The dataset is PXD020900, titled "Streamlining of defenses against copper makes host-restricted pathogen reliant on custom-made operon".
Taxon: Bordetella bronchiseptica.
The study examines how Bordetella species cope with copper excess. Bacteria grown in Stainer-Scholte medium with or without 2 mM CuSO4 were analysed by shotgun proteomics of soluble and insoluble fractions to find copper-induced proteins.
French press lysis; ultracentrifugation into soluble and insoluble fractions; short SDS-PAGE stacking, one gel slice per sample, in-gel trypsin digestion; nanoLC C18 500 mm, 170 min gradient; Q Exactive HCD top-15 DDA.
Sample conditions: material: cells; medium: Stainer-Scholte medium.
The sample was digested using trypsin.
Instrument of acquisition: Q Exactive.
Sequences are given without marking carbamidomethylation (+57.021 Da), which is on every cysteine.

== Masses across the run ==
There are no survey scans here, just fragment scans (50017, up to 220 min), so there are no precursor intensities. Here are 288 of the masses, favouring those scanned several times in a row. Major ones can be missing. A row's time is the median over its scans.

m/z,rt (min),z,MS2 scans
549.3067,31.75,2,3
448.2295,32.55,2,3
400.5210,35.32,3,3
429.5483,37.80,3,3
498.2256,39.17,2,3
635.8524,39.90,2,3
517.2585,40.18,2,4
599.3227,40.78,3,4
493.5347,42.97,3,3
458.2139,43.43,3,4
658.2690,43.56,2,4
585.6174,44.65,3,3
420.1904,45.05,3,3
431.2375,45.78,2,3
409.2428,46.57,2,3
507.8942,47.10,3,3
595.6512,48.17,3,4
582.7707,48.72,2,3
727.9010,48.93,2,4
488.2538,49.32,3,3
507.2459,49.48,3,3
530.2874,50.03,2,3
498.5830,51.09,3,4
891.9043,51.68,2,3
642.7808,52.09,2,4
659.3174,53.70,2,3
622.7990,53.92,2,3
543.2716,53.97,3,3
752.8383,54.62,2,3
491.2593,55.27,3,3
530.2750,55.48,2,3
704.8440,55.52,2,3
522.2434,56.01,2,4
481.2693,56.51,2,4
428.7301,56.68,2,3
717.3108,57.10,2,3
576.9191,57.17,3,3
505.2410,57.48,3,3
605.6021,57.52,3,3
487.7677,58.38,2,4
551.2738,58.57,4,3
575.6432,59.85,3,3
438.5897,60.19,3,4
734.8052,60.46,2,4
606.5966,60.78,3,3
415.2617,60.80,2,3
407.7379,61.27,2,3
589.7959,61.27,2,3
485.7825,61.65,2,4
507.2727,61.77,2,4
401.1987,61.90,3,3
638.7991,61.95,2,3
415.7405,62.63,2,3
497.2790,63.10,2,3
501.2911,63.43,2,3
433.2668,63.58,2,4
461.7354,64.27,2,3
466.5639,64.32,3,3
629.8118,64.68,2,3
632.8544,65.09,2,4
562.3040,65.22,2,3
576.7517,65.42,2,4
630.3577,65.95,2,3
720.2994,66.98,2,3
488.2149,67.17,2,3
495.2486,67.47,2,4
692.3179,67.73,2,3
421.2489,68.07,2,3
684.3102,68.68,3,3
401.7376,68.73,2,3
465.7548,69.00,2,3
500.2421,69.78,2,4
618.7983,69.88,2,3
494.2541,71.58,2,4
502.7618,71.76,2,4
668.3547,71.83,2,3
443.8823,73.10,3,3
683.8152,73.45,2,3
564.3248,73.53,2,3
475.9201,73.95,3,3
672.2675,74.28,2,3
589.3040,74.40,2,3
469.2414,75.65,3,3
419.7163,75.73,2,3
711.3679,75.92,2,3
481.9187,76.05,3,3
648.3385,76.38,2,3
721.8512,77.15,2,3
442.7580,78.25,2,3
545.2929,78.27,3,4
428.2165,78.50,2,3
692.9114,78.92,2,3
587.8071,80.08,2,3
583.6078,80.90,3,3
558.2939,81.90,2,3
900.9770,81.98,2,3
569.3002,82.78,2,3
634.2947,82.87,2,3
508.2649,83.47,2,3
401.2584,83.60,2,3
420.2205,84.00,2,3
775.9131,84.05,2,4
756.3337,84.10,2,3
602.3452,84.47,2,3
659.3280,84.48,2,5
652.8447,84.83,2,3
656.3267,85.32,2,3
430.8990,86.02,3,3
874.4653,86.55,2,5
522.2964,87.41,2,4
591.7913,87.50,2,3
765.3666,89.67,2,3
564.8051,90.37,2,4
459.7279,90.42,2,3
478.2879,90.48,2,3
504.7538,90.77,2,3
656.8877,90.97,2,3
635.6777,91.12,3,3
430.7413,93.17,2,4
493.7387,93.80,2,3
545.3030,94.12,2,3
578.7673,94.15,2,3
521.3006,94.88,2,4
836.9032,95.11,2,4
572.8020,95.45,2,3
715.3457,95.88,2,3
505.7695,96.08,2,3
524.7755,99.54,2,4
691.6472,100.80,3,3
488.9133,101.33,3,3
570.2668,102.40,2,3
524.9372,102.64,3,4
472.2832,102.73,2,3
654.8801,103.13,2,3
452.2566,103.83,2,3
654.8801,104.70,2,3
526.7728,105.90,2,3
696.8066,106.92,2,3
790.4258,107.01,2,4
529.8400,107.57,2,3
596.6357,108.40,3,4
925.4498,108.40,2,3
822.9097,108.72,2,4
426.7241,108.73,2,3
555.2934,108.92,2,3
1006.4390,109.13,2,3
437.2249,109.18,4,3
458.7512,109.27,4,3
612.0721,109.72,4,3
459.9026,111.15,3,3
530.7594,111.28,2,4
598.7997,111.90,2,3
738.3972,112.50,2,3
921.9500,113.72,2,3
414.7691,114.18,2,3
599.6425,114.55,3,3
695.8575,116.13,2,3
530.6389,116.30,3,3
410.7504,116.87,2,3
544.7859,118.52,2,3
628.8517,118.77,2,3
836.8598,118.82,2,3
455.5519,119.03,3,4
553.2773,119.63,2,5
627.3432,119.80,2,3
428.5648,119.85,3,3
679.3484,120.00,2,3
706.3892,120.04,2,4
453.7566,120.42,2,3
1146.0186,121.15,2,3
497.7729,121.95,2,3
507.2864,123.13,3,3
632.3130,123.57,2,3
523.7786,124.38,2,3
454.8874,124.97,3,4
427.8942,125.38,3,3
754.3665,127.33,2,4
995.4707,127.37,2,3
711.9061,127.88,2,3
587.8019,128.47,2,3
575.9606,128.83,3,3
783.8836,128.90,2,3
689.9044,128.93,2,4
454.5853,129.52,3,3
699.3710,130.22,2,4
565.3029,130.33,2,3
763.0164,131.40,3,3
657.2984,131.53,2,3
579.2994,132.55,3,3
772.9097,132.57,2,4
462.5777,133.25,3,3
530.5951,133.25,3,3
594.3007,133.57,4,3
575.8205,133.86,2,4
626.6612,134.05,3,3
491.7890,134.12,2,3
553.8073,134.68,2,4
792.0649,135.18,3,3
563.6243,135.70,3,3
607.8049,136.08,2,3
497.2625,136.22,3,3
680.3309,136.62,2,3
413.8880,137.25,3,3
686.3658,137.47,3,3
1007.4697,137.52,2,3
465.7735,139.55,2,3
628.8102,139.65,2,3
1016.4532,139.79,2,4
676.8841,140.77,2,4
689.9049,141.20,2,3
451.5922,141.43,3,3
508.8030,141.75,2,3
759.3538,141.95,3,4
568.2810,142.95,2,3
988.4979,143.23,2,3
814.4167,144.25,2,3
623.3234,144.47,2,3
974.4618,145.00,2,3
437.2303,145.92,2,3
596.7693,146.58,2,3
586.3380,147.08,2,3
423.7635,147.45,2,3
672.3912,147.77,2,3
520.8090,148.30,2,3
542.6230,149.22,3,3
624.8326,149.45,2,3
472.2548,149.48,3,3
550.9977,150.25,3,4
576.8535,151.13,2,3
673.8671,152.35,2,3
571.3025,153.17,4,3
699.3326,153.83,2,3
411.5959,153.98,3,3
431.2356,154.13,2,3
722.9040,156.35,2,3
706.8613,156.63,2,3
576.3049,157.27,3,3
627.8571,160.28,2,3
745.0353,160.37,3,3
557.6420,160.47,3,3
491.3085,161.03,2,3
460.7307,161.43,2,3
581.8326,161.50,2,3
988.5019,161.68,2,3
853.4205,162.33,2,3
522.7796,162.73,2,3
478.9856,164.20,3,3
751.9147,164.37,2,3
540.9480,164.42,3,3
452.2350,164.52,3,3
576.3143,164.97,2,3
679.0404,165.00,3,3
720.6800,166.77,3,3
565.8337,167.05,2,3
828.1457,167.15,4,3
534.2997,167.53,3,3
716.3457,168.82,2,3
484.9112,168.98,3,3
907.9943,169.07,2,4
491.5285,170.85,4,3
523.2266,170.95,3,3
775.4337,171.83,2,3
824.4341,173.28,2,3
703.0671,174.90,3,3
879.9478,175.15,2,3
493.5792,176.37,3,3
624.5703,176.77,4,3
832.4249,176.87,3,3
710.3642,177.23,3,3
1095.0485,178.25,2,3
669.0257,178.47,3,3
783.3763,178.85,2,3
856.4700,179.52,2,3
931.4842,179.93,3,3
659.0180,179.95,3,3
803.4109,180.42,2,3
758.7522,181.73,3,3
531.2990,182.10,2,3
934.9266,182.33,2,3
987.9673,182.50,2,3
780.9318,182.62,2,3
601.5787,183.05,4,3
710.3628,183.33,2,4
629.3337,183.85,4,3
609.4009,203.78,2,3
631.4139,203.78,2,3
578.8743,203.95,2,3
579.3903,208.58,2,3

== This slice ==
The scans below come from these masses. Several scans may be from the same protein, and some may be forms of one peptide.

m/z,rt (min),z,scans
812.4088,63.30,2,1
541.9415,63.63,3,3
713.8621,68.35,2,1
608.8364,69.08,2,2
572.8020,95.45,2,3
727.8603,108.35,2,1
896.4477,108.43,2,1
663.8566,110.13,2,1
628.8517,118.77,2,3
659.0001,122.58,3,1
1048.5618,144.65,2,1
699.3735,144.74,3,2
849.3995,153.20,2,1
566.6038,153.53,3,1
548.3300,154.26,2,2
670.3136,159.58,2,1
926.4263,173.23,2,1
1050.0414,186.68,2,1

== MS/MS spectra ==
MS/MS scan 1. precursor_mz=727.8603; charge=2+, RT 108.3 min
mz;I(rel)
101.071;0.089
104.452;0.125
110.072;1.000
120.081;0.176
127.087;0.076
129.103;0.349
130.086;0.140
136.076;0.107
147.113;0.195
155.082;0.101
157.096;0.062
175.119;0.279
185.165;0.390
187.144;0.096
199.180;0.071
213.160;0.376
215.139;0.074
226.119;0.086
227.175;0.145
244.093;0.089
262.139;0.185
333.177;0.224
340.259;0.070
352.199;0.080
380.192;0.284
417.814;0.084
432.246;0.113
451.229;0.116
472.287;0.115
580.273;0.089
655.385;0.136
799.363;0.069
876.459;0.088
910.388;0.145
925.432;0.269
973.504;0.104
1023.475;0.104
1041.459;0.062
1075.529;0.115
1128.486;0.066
Peptide matches: {"[Formyl]-TLHAESDQLVADK": 0.70}
Fragment matches: 110.072 (H immonium) | 185.165 (LV-CO internal) | 213.160 (LV internal) | 129.103 (y_1-H2O) | 380.192 (b_3) | 333.177 (y_3) | 147.113 (y_1) | 262.139 (y_2) | 910.388 (b_8) | 130.086 (y_1-NH3) | 451.229 (b_4) | 1075.529 (y_10) | 432.246 (y_4) | 1023.475 (b_9) | 580.273 (b_5) | 101.071 (Q immonium) | 244.093 (DQ internal) | 352.199 (a_3) | 215.139 (a_2)

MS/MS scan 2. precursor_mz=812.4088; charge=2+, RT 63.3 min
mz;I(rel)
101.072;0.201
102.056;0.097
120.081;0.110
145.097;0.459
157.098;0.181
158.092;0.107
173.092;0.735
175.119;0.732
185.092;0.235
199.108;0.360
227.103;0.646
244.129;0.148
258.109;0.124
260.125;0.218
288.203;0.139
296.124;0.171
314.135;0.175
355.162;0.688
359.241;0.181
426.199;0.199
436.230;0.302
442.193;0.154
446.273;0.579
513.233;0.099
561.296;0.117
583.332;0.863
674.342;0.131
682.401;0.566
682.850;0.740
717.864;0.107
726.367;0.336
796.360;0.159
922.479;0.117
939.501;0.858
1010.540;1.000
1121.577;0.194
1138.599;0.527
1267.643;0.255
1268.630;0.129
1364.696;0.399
Peptide matches: {"TASPEQAQEVHSAIR": 0.99}
Fragment matches: 1010.540 (y_9) | 583.332 (y_5) | 939.501 (y_8) | 682.850 (y_12 2+) | 173.092 (b_2) | 175.119 (y_1) | 355.162 (PEQ internal) | 227.103 (PE internal) | 446.273 (y_4) | 682.401 (y_6) | 1138.599 (y_10) | 145.097 (a_2) | 1364.696 (y_12) | 199.108 (PE-CO internal) | 726.367 (y_13 2+) | 1267.643 (y_11) | 185.092 (SP internal) | 260.125 (b_3) | 101.072 (Q immonium) | 426.199 (PEQA internal) | 1121.577 (y_10-NH3) | 157.098 (SP-CO internal) | 359.241 (y_3) | 314.135 (SPE internal) | 296.124 (SPE-H2O internal) | 442.193 (SPEQ internal) | 288.203 (y_2) | 674.342 (y_12-NH3 2+) | 258.109 (EQ internal) | 922.479 (y_8-NH3) | 158.092 (y_1-NH3) | 102.056 (E immonium)

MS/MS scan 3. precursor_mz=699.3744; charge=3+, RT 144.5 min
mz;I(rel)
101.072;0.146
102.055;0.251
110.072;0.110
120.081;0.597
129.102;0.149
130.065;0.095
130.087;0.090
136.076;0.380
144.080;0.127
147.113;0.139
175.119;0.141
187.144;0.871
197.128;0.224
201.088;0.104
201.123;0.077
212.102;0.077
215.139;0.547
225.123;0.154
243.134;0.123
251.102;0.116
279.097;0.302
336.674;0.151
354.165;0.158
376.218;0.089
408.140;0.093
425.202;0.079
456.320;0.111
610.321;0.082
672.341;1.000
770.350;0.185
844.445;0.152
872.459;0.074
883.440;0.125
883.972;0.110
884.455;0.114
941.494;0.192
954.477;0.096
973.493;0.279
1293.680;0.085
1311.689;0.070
Peptide matches: {"TLDGIDRPAIATSIPNQTGR": 0.90}
Fragment matches: 672.341 (y_6) | 187.144 (a_2) | 215.139 (b_2) | 197.128 (b_2-H2O) | 941.494 (y_18 2+) | 336.674 (y_6 2+) | 101.072 (Q immonium) | 175.119 (y_1) | 883.972 (y_17 2+) | 1293.680 (b_13-H2O) | 201.123 (SI internal) | 212.102 (PN internal) | 872.459 (y_8) | 1311.689 (b_13)
Further peaks fit a co-eluting peptide: ELEAALCAYTGAK (2+), giving 147.113 (y_1) | 243.134 (b_2) | 376.218 (y_4) | 610.321 (y_6) | 770.350 (y_7) | 883.440 (y_8)

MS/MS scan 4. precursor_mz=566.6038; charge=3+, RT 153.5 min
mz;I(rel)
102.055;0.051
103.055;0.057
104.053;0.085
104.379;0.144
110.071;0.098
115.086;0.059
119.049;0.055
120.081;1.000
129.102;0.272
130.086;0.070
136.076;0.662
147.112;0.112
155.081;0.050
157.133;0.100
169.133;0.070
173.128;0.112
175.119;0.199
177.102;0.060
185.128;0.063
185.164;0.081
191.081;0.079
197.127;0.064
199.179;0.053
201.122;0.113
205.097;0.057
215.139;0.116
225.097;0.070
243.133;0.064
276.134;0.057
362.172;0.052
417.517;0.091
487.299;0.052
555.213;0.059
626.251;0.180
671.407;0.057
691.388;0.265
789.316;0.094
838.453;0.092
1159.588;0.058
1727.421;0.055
Peptide matches: {"SHGSADAYAFGFALQR": 0.99}
Fragment matches: 120.081 (F immonium) | 136.076 (Y immonium) | 691.388 (y_6) | 175.119 (y_1) | 626.251 (b_7) | 157.133 (AL-CO internal) | 110.071 (H immonium) | 789.316 (b_8) | 838.453 (y_7) | 225.097 (b_2) | 185.128 (AL internal) | 177.102 (FG-CO internal) | 555.213 (b_6) | 276.134 (AFG internal) | 205.097 (FG internal) | 487.299 (y_4)

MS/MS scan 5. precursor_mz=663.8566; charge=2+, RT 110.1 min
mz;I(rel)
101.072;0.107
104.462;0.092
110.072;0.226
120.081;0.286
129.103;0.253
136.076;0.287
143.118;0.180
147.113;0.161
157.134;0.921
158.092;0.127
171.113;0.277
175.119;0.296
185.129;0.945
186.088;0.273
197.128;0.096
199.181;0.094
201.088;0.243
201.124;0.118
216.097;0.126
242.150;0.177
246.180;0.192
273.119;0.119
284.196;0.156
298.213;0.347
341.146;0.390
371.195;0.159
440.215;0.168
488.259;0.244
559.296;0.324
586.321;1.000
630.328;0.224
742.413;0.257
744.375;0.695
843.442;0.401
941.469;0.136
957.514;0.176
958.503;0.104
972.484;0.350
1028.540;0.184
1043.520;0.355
Peptide matches: {"IGIAEVNAAGGAAGR": 0.99}
Fragment matches: 744.375 (y_9) | 843.442 (y_10) | 1043.520 (y_12) | 972.484 (y_11) | 559.296 (y_7) | 175.119 (y_1) | 171.113 (b_2) | 186.088 (AGG internal) | 488.259 (y_6) | 630.328 (y_8) | 143.118 (a_2) | 242.150 (GIA internal) | 371.195 (GIAE internal) | 284.196 (b_3) | 158.092 (y_1-NH3)
Further peaks fit a co-eluting peptide: AILASQGVPAGDVK (2+), giving 147.113 (y_1) | 185.129 (b_2) | 246.180 (y_2) | 298.213 (b_3) | 586.321 (y_6) | 742.413 (y_8) | 1028.540 (y_11)

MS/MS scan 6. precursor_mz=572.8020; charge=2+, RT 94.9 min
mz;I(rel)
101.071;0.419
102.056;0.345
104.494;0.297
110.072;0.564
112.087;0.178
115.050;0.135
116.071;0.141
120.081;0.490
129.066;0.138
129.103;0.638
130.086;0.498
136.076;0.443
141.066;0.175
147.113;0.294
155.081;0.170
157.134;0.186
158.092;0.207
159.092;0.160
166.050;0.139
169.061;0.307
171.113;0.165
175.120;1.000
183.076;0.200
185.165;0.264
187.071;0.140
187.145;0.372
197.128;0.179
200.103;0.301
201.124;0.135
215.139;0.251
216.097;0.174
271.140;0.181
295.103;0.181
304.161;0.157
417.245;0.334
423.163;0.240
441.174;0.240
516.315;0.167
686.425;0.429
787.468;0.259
Peptide matches: {"EGGNTLGVIER": 0.99}
Fragment matches: 175.120 (y_1) | 686.425 (y_6) | 102.056 (a_1) | 417.245 (y_3) | 169.061 (b_2-H2O) | 787.468 (y_7) | 441.174 (b_5-H2O) | 158.092 (y_1-NH3) | 112.087 (R-NH3 immonium) | 216.097 (a_3) | 516.315 (y_4) | 304.161 (y_2) | 187.071 (b_2)

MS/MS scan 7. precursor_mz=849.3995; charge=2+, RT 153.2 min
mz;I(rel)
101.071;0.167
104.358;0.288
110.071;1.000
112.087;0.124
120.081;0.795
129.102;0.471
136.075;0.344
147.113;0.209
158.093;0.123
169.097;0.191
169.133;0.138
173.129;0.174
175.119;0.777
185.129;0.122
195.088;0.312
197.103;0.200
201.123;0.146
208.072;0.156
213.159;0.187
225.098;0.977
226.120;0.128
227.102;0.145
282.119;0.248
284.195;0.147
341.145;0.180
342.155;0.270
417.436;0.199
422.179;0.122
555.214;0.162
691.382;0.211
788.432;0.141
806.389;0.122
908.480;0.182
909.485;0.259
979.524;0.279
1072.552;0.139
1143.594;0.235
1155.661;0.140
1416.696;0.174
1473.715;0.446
Same neutral mass as scan 4, at another charge and at about the same time. The peaks in common include that scan's b_2, b_6, y_1 and y_6.
Peptide matches: {"SHGSADAYAFGFALQR": 0.90}
Fragment matches: 110.071 (H immonium) | 225.098 (b_2) | 120.081 (F immonium) | 175.119 (y_1) | 1473.715 (y_14) | 136.075 (Y immonium) | 195.088 (HG internal) | 909.485 (y_8) | 282.119 (b_3) | 1143.594 (y_10) | 691.382 (y_6) | 197.103 (a_2) | 1416.696 (y_13) | 101.071 (Q immonium) | 555.214 (b_6) | 1072.552 (y_9) | 112.087 (R-NH3 immonium) | 158.093 (y_1-NH3) | 185.129 (AL internal) | 422.179 (b_5-H2O)

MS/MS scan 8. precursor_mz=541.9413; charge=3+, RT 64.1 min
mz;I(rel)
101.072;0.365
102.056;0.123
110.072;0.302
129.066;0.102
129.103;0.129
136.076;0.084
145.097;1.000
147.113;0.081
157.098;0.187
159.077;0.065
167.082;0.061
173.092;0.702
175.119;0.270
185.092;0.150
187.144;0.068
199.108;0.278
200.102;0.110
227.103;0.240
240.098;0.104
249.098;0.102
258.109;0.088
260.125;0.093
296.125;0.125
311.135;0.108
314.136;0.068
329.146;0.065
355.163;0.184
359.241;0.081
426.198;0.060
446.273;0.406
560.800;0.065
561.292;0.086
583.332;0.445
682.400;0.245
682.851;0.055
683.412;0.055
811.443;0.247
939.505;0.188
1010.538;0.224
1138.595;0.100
The same neutral mass as scan 2, in a different charge state. The peaks in common include that scan's y_3, y_4, y_5, y_6, y_8, y_9, y_10 and y_12 2+.
Peptide matches: {"TASPEQAQEVHSAIR": 0.99}
Fragment matches: 145.097 (a_2) | 173.092 (b_2) | 583.332 (y_5) | 446.273 (y_4) | 101.072 (Q immonium) | 110.072 (H immonium) | 199.108 (PE-CO internal) | 175.119 (y_1) | 811.443 (y_7) | 682.400 (y_6) | 227.103 (PE internal) | 1010.538 (y_9) | 939.505 (y_8) | 157.098 (SP-CO internal) | 355.163 (PEQ internal) | 185.092 (SP internal) | 296.125 (SPE-H2O internal) | 102.056 (E immonium) | 200.102 (QA internal) | 311.135 (EQA-H2O internal) | 240.098 (EQ-H2O internal) | 1138.595 (y_10) | 260.125 (b_3) | 258.109 (EQ internal) | 561.292 (y_10-NH3 2+) | 359.241 (y_3) | 314.136 (SPE internal) | 560.800 (y_10-H2O 2+) | 329.146 (EQA internal) | 159.077 (AS internal) | 167.082 (SP-H2O internal) | 426.198 (PEQA internal) | 682.851 (y_12 2+)

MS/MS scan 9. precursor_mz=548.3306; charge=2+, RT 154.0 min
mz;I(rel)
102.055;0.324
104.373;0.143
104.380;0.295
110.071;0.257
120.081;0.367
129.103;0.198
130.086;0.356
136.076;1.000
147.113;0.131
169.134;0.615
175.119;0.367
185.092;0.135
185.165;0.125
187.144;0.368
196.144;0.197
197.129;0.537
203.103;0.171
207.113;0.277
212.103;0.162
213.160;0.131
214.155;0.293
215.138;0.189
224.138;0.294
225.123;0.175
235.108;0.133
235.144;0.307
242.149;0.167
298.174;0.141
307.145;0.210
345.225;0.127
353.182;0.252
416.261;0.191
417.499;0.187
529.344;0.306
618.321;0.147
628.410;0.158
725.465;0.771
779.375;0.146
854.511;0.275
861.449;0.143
Peptide matches: {"QLEPVLALGR": 0.99}
Fragment matches: 725.465 (y_7) | 175.119 (y_1) | 102.055 (E immonium) | 529.344 (y_5) | 224.138 (b_2-H2O) | 214.155 (a_2) | 854.511 (y_8) | 353.182 (b_3-H2O) | 416.261 (y_4) | 225.123 (b_2-NH3) | 242.149 (b_2) | 628.410 (y_6) | 345.225 (y_3)

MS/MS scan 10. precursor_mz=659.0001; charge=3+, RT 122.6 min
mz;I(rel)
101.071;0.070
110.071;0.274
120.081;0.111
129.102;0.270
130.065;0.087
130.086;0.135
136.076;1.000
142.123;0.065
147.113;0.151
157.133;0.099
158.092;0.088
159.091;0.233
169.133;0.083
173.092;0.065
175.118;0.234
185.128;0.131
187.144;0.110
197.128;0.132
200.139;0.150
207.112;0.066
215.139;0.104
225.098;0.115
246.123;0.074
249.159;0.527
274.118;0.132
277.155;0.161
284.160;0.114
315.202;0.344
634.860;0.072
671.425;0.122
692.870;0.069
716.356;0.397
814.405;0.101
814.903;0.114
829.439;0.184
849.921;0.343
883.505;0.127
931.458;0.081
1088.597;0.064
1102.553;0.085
Peptide matches: {"LYAEDDQTRPDAAVLAAR": 0.90}
Fragment matches: 136.076 (Y immonium) | 249.159 (a_2) | 849.921 (y_16 2+) | 175.118 (y_1) | 277.155 (b_2) | 185.128 (LA internal) | 883.505 (y_9) | 671.425 (y_7) | 814.903 (y_15 2+ isotope) | 814.405 (y_15 2+) | 157.133 (LA-CO internal) | 158.092 (y_1-NH3) | 931.458 (y_17 2+) | 634.860 (y_12 2+) | 101.071 (Q immonium)
Further peaks fit a co-eluting peptide: LTSWLGGSAEPAK (2+), giving 147.113 (y_1) | 215.139 (b_2) | 315.202 (y_3) | 716.356 (y_8) | 829.439 (y_9) | 1102.553 (y_11)

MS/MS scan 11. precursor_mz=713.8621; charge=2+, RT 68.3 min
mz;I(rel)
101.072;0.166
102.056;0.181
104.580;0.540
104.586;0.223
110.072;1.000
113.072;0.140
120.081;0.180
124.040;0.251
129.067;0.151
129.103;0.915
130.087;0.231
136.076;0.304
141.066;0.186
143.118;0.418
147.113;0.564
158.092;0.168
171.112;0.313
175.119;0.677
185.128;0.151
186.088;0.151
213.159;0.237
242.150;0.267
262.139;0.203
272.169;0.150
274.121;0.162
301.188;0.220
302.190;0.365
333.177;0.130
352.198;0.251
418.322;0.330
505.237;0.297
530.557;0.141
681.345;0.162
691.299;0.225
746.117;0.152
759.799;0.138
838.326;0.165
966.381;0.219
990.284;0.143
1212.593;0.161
Peptide matches: {"TLHAESDQLVADK": 0.90}
Fragment matches: 110.072 (H immonium) | 129.103 (y_1-H2O) | 147.113 (y_1) | 352.198 (b_3) | 130.087 (y_1-NH3) | 262.139 (y_2) | 102.056 (E immonium) | 101.072 (Q immonium) | 1212.593 (y_11) | 333.177 (y_3)

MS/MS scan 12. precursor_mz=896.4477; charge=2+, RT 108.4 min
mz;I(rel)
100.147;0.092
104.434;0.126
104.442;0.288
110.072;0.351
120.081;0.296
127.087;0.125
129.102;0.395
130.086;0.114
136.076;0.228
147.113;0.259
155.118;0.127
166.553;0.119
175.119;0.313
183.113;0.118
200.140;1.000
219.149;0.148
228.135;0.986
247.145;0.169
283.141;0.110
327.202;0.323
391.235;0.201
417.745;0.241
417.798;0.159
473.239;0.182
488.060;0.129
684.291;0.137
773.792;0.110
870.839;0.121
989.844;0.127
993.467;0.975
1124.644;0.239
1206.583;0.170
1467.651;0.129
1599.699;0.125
Peptide matches: {"NIVSTANVPASDNQAYK": 0.90}
Fragment matches: 200.140 (a_2) | 228.135 (b_2) | 993.467 (y_9) | 129.102 (y_1-H2O) | 327.202 (b_3) | 147.113 (y_1) | 136.076 (Y immonium) | 1206.583 (y_11) | 130.086 (y_1-NH3)

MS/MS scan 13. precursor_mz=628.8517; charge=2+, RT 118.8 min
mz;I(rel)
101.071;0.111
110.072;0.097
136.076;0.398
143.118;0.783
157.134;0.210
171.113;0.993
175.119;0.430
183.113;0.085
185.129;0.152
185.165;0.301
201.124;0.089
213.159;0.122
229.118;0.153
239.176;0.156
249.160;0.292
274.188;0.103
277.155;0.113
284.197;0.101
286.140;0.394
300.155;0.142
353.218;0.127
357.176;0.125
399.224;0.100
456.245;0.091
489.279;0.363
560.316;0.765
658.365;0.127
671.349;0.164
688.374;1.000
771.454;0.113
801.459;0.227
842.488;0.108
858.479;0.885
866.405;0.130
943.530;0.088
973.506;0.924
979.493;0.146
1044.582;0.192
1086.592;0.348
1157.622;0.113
Peptide matches: {"VALDGLQASQVR": 0.99}
Fragment matches: 688.374 (y_6) | 171.113 (b_2) | 973.506 (y_9) | 858.479 (y_8) | 143.118 (a_2) | 560.316 (y_5) | 175.119 (y_1) | 286.140 (LDG internal) | 489.279 (y_4) | 1086.592 (y_10) | 801.459 (y_7) | 157.134 (AL-CO internal) | 671.349 (y_6-NH3) | 229.118 (LD internal) | 185.129 (AL internal) | 300.155 (ALD internal) | 357.176 (ALDG internal) | 1157.622 (y_11) | 101.071 (Q immonium) | 274.188 (y_2) | 284.197 (b_3) | 399.224 (b_4) | 456.245 (b_5) | 201.124 (LD-CO internal)

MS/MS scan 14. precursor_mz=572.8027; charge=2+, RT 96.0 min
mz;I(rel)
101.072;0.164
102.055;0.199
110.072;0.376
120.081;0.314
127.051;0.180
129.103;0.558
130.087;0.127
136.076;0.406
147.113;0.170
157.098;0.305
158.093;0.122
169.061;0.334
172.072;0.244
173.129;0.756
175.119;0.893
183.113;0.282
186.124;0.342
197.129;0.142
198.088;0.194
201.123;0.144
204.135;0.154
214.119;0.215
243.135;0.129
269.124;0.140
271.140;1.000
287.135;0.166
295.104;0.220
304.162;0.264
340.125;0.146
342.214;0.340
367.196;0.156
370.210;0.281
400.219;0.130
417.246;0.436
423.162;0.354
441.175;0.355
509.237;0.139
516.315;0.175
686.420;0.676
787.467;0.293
The same precursor as scan 6. Recurring here: that scan's y_1, y_2, y_3, y_4, y_6 and y_7.
Peptide matches: {"EGGNTLGVIER": 0.99}
Fragment matches: 175.119 (y_1) | 686.420 (y_6) | 417.246 (y_3) | 441.175 (b_5-H2O) | 169.061 (b_2-H2O) | 787.467 (y_7) | 304.162 (y_2) | 102.055 (a_1) | 516.315 (y_4) | 287.135 (y_2-NH3) | 340.125 (b_4-H2O) | 400.219 (y_3-NH3) | 158.093 (y_1-NH3)

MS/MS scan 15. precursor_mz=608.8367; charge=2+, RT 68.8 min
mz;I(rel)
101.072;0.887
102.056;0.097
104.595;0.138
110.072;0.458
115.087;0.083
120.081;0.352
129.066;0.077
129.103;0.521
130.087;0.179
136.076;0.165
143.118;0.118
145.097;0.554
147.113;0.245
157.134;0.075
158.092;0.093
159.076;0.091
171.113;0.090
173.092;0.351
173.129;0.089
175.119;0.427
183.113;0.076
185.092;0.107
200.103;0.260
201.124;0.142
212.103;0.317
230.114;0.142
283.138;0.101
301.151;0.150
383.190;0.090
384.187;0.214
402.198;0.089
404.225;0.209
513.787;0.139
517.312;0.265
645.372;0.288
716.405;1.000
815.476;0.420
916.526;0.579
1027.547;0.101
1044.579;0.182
Peptide matches: {"TAQTVAQITQR": 0.99}
Fragment matches: 716.405 (y_6) | 101.072 (Q immonium) | 916.526 (y_8) | 145.097 (a_2) | 175.119 (y_1) | 815.476 (y_7) | 173.092 (b_2) | 212.103 (QT-H2O internal) | 645.372 (y_5) | 517.312 (y_4) | 200.103 (AQ internal) | 384.187 (b_4-H2O) | 404.225 (y_3) | 1044.579 (y_9) | 301.151 (b_3) | 230.114 (QT internal) | 201.124 (TV internal) | 513.787 (y_9-H2O 2+) | 143.118 (VA-CO internal) | 1027.547 (y_9-NH3) | 283.138 (b_3-H2O) | 158.092 (y_1-NH3) | 171.113 (VA internal) | 173.129 (TV-CO internal) | 402.198 (b_4) | 183.113 (TV-H2O internal)

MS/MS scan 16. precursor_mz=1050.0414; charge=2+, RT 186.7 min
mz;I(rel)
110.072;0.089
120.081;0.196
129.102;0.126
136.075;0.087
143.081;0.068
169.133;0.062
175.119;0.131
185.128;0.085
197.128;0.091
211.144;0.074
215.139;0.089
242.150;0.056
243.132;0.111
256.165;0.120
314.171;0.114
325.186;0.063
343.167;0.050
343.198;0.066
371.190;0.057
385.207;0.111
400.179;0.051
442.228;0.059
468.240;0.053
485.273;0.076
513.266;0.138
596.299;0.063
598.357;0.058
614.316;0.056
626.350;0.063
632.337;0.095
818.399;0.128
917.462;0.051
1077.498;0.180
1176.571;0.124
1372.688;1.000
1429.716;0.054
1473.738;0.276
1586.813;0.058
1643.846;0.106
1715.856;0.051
Peptide matches: {"AALEAGLTPVVCVGESLQER": 0.99}
Fragment matches: 1372.688 (y_12) | 1473.738 (y_13) | 1077.498 (y_9) | 513.266 (b_6) | 175.119 (y_1) | 818.399 (y_7) | 1176.571 (y_10) | 256.165 (b_3) | 314.171 (ALE internal) | 385.207 (b_4) | 243.132 (LE internal) | 1643.846 (y_15) | 632.337 (y_5) | 197.128 (PV internal) | 215.139 (LT internal) | 185.128 (AL internal) | 485.273 (a_6) | 143.081 (b_2) | 343.198 (AGLT internal) | 626.350 (b_7) | 169.133 (PV-CO internal) | 1586.813 (y_14) | 598.357 (a_7) | 371.190 (LQE internal) | 242.150 (LQ internal) | 917.462 (y_8)

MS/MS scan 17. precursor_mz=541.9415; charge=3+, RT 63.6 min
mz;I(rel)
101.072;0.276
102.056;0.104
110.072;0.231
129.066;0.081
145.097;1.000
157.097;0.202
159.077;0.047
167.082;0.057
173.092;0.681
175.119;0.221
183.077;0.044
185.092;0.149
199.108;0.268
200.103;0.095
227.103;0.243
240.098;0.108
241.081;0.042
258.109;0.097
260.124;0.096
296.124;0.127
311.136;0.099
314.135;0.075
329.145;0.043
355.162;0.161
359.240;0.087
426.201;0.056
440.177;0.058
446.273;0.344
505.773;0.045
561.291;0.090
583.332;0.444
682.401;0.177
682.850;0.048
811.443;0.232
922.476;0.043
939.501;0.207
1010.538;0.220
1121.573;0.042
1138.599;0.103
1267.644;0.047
The same neutral mass as scan 2, at another charge and at about the same time. Recurring here: scan 2's y_4, y_5, y_6, y_8, y_9, y_10, y_11 and y_12 2+.
Peptide matches: {"TASPEQAQEVHSAIR": 0.99}
Fragment matches: 145.097 (a_2) | 173.092 (b_2) | 583.332 (y_5) | 446.273 (y_4) | 101.072 (Q immonium) | 199.108 (PE-CO internal) | 227.103 (PE internal) | 811.443 (y_7) | 110.072 (H immonium) | 175.119 (y_1) | 1010.538 (y_9) | 939.501 (y_8) | 157.097 (SP-CO internal) | 682.401 (y_6) | 355.162 (PEQ internal) | 185.092 (SP internal) | 296.124 (SPE-H2O internal) | 240.098 (EQ-H2O internal) | 102.056 (E immonium) | 1138.599 (y_10) | 311.136 (EQA-H2O internal) | 258.109 (EQ internal) | 260.124 (b_3) | 200.103 (QA internal) | 561.291 (y_10-NH3 2+) | 359.240 (y_3) | 314.135 (SPE internal) | 167.082 (SP-H2O internal) | 426.201 (PEQA internal) | 682.850 (y_12 2+) | 1267.644 (y_11) | 159.077 (AS internal) | 505.773 (y_9 2+) | 329.145 (EQA internal) | 922.476 (y_8-NH3) | 1121.573 (y_10-NH3)

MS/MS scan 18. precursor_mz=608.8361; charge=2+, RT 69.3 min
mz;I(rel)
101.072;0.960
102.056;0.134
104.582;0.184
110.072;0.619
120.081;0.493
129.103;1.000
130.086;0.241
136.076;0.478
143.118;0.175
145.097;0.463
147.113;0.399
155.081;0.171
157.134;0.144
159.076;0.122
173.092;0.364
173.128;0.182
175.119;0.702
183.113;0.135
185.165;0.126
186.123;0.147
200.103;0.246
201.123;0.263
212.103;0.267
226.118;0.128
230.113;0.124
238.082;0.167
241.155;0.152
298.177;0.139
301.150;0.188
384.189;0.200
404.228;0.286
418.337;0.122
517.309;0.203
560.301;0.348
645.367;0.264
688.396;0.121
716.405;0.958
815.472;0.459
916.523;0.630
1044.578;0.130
Same precursor as scan 15. The peaks in common include that scan's y_1, y_3, y_4, y_5, y_6, y_7, y_8 and y_9.
Peptide matches: {"TAQTVAQITQR": 0.99}
Fragment matches: 101.072 (Q immonium) | 716.405 (y_6) | 175.119 (y_1) | 916.523 (y_8) | 145.097 (a_2) | 815.472 (y_7) | 173.092 (b_2) | 404.228 (y_3) | 645.367 (y_5) | 517.309 (y_4) | 384.189 (b_4-H2O) | 301.150 (b_3) | 155.081 (b_2-H2O) | 1044.578 (y_9)

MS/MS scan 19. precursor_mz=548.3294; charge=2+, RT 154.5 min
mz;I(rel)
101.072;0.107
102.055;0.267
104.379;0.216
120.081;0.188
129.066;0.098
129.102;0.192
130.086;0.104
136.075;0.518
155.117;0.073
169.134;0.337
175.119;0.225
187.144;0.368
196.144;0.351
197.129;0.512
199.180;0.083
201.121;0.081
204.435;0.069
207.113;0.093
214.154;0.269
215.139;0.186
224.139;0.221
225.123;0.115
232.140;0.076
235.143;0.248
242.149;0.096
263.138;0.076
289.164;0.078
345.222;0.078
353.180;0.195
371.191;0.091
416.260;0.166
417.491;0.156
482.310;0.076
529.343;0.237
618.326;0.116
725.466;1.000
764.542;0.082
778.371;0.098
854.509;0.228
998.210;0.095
The same precursor as scan 9. Recurring here: that scan's b_2, y_1, y_3, y_4, y_5, y_7 and y_8.
Peptide matches: {"QLEPVLALGR": 0.99}
Fragment matches: 725.466 (y_7) | 214.154 (a_2) | 102.055 (E immonium) | 529.343 (y_5) | 854.509 (y_8) | 175.119 (y_1) | 224.139 (b_2-H2O) | 353.180 (b_3-H2O) | 416.260 (y_4) | 225.123 (b_2-NH3) | 101.072 (a_1) | 242.149 (b_2) | 371.191 (b_3) | 345.222 (y_3) | 232.140 (y_2)

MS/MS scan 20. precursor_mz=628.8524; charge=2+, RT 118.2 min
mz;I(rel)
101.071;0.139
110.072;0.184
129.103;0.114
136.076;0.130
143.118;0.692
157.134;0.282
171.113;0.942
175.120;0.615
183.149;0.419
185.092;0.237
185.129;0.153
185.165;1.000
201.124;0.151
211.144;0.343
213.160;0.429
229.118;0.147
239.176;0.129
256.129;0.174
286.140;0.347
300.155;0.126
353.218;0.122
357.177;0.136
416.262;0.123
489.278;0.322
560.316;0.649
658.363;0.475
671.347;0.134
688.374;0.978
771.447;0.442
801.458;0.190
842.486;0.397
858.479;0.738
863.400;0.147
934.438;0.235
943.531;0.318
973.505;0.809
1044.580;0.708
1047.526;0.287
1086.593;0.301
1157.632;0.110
Same precursor as scan 13. The peaks in common include that scan's y_4, y_5, y_6, y_7, y_8, y_9, y_10 and y_11.
Peptide matches: {"VALDGLQASQVR": 0.99}
Fragment matches: 688.374 (y_6) | 171.113 (b_2) | 973.505 (y_9) | 858.479 (y_8) | 143.118 (a_2) | 560.316 (y_5) | 175.120 (y_1) | 286.140 (LDG internal) | 489.278 (y_4) | 1086.593 (y_10) | 157.134 (AL-CO internal) | 801.458 (y_7) | 185.129 (AL internal) | 201.124 (LD-CO internal) | 229.118 (LD internal) | 101.071 (Q immonium) | 357.177 (ALDG internal) | 671.347 (y_6-NH3) | 300.155 (ALD internal) | 1157.632 (y_11)
Further peaks fit a co-eluting peptide: LVTTAINQLQR (2+), giving 213.160 (b_2) | 416.262 (y_3) | 658.363 (y_5) | 771.447 (y_6) | 842.486 (y_7) | 943.531 (y_8) | 1044.580 (y_9)

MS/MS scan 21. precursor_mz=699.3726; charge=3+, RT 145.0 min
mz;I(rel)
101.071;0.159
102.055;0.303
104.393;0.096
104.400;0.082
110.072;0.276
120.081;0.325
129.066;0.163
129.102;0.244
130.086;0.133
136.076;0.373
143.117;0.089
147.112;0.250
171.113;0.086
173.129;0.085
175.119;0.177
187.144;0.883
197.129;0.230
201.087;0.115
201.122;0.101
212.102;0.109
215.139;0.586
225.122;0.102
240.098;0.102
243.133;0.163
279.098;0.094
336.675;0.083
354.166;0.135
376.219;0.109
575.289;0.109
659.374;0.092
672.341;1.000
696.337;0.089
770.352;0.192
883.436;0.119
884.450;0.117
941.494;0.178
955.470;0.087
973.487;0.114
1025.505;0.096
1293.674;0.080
Same precursor as scan 3. Shared peaks include that scan's b_2, y_1, y_6, y_6 2+ and y_18 2+.
Peptide matches: {"TLDGIDRPAIATSIPNQTGR": 0.90}
Fragment matches: 672.341 (y_6) | 187.144 (a_2) | 215.139 (b_2) | 197.129 (b_2-H2O) | 941.494 (y_18 2+) | 175.119 (y_1) | 101.071 (Q immonium) | 575.289 (y_5) | 212.102 (PN internal) | 201.122 (SI internal) | 143.117 (GI-CO internal) | 171.113 (GI internal) | 173.129 (SI-CO internal) | 336.675 (y_6 2+) | 1293.674 (b_13-H2O)
Further peaks fit a co-eluting peptide: ELEAALCAYTGAK (2+), giving 147.112 (y_1) | 243.133 (b_2) | 376.219 (y_4) | 770.352 (y_7) | 883.436 (y_8) | 1025.505 (y_10)

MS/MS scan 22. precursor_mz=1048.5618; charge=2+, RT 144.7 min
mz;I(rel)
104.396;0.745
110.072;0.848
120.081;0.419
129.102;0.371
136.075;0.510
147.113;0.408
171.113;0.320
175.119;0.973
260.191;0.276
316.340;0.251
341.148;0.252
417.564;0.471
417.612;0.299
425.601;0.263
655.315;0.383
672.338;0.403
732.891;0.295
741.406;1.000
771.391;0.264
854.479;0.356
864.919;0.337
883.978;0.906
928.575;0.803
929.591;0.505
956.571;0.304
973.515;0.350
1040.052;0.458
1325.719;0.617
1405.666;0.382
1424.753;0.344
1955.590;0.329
The same neutral mass as scan 3, in a different charge state and at about the same time. The peaks in common include scan 3's y_1, y_6 and y_17 2+.
Peptide matches: {"TLDGIDRPAIATSIPNQTGR": 0.90}
Fragment matches: 741.406 (y_14 2+) | 175.119 (y_1) | 883.978 (y_17 2+) | 1325.719 (y_13) | 1040.052 (p-NH3 2+) | 672.338 (y_6) | 655.315 (y_6-NH3) | 973.515 (y_9) | 1424.753 (b_14) | 171.113 (GI internal) | 732.891 (y_14-NH3 2+) | 771.391 (b_7)

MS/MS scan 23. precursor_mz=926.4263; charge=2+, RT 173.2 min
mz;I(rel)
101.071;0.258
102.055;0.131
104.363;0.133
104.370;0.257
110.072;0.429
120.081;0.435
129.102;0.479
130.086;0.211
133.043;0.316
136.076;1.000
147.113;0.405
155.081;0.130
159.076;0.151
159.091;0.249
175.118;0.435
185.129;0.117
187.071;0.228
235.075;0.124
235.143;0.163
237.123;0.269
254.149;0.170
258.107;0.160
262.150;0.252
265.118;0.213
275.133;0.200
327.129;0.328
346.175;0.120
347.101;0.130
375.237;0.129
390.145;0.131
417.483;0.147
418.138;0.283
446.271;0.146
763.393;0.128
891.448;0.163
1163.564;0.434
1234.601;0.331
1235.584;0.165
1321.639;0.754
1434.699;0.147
Peptide matches: {"ADACISAGNTGAWMAISR": 0.99}
Fragment matches: 1321.639 (y_13) | 175.118 (y_1) | 1163.564 (y_11) | 1234.601 (y_12) | 133.043 (C(cam) immonium) | 418.138 (b_4) | 262.150 (y_2) | 159.091 (W immonium) | 187.071 (b_2) | 891.448 (y_8) | 258.107 (b_3) | 159.076 (a_2) | 1434.699 (y_14) | 446.271 (y_4) | 390.145 (a_4) | 347.101 (DAC internal) | 375.237 (y_3) | 763.393 (y_6)

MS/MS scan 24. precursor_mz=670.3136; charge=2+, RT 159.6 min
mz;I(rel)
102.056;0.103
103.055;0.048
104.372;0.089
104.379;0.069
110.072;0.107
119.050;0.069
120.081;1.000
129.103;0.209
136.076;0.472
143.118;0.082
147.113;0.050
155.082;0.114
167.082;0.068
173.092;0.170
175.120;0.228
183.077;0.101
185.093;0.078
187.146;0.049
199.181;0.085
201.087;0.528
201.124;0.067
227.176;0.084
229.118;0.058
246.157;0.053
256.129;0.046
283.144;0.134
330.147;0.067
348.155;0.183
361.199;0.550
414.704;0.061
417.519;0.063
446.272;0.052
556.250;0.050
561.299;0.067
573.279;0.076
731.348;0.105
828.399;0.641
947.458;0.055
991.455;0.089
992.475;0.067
Peptide matches: unidentified

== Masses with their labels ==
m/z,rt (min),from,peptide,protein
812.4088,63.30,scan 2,TASPEQAQEVHSAIR,tpiA
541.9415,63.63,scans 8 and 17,TASPEQAQEVHSAIR,tpiA
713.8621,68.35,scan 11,TLHAESDQLVADK,tpiA
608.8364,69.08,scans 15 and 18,TAQTVAQITQR,plsX
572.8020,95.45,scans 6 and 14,EGGNTLGVIER,tpiA
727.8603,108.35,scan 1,[Formyl]-TLHAESDQLVADK (uncertain),"tpiA, if the peptide is right"
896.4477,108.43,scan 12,NIVSTANVPASDNQAYK,Receptor family ligand-binding protein (A0ABR4R7B6)
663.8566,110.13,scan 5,IGIAEVNAAGGAAGR,Receptor family ligand-binding protein (A0ABR4R7B6)
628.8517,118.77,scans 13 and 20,VALDGLQASQVR,tpiA
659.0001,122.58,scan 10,LYAEDDQTRPDAAVLAAR,Receptor family ligand-binding protein (A0ABR4R7B6)
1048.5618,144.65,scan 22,TLDGIDRPAIATSIPNQTGR,plsX
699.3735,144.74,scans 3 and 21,TLDGIDRPAIATSIPNQTGR,plsX
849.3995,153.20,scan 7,SHGSADAYAFGFALQR,plsX
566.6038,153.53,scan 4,SHGSADAYAFGFALQR,plsX
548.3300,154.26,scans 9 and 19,QLEPVLALGR,tpiA
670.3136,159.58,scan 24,no label,-
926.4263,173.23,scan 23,ADACISAGNTGAWMAISR,plsX
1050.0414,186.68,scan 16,AALEAGLTPVVCVGESLQER,tpiA

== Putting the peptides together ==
- Scans 2, 6, 8, 9, 11, 13, 14, 16, 17, 19 and 20: 6 peptides of Triosephosphate isomerase (tpiA, Q7WCQ5). These scans cover residues 104-116, 119-159 and 180-206 of its 248 residues. Scan 1 may belong here too.
- Scans 3, 4, 7, 15, 18, 21, 22 and 23: 4 peptides of Phosphate acyltransferase (plsX, Q7WD19). These scans cover residues 97-114, 119-138, 298-313 and 326-336 of its 352 residues.
- Scans 5, 10 and 12: 3 peptides of Receptor family ligand-binding protein (L490_1280, A0ABR4R7B6). These scans cover residues 62-76, 80-97 and 278-294 of its 412 residues.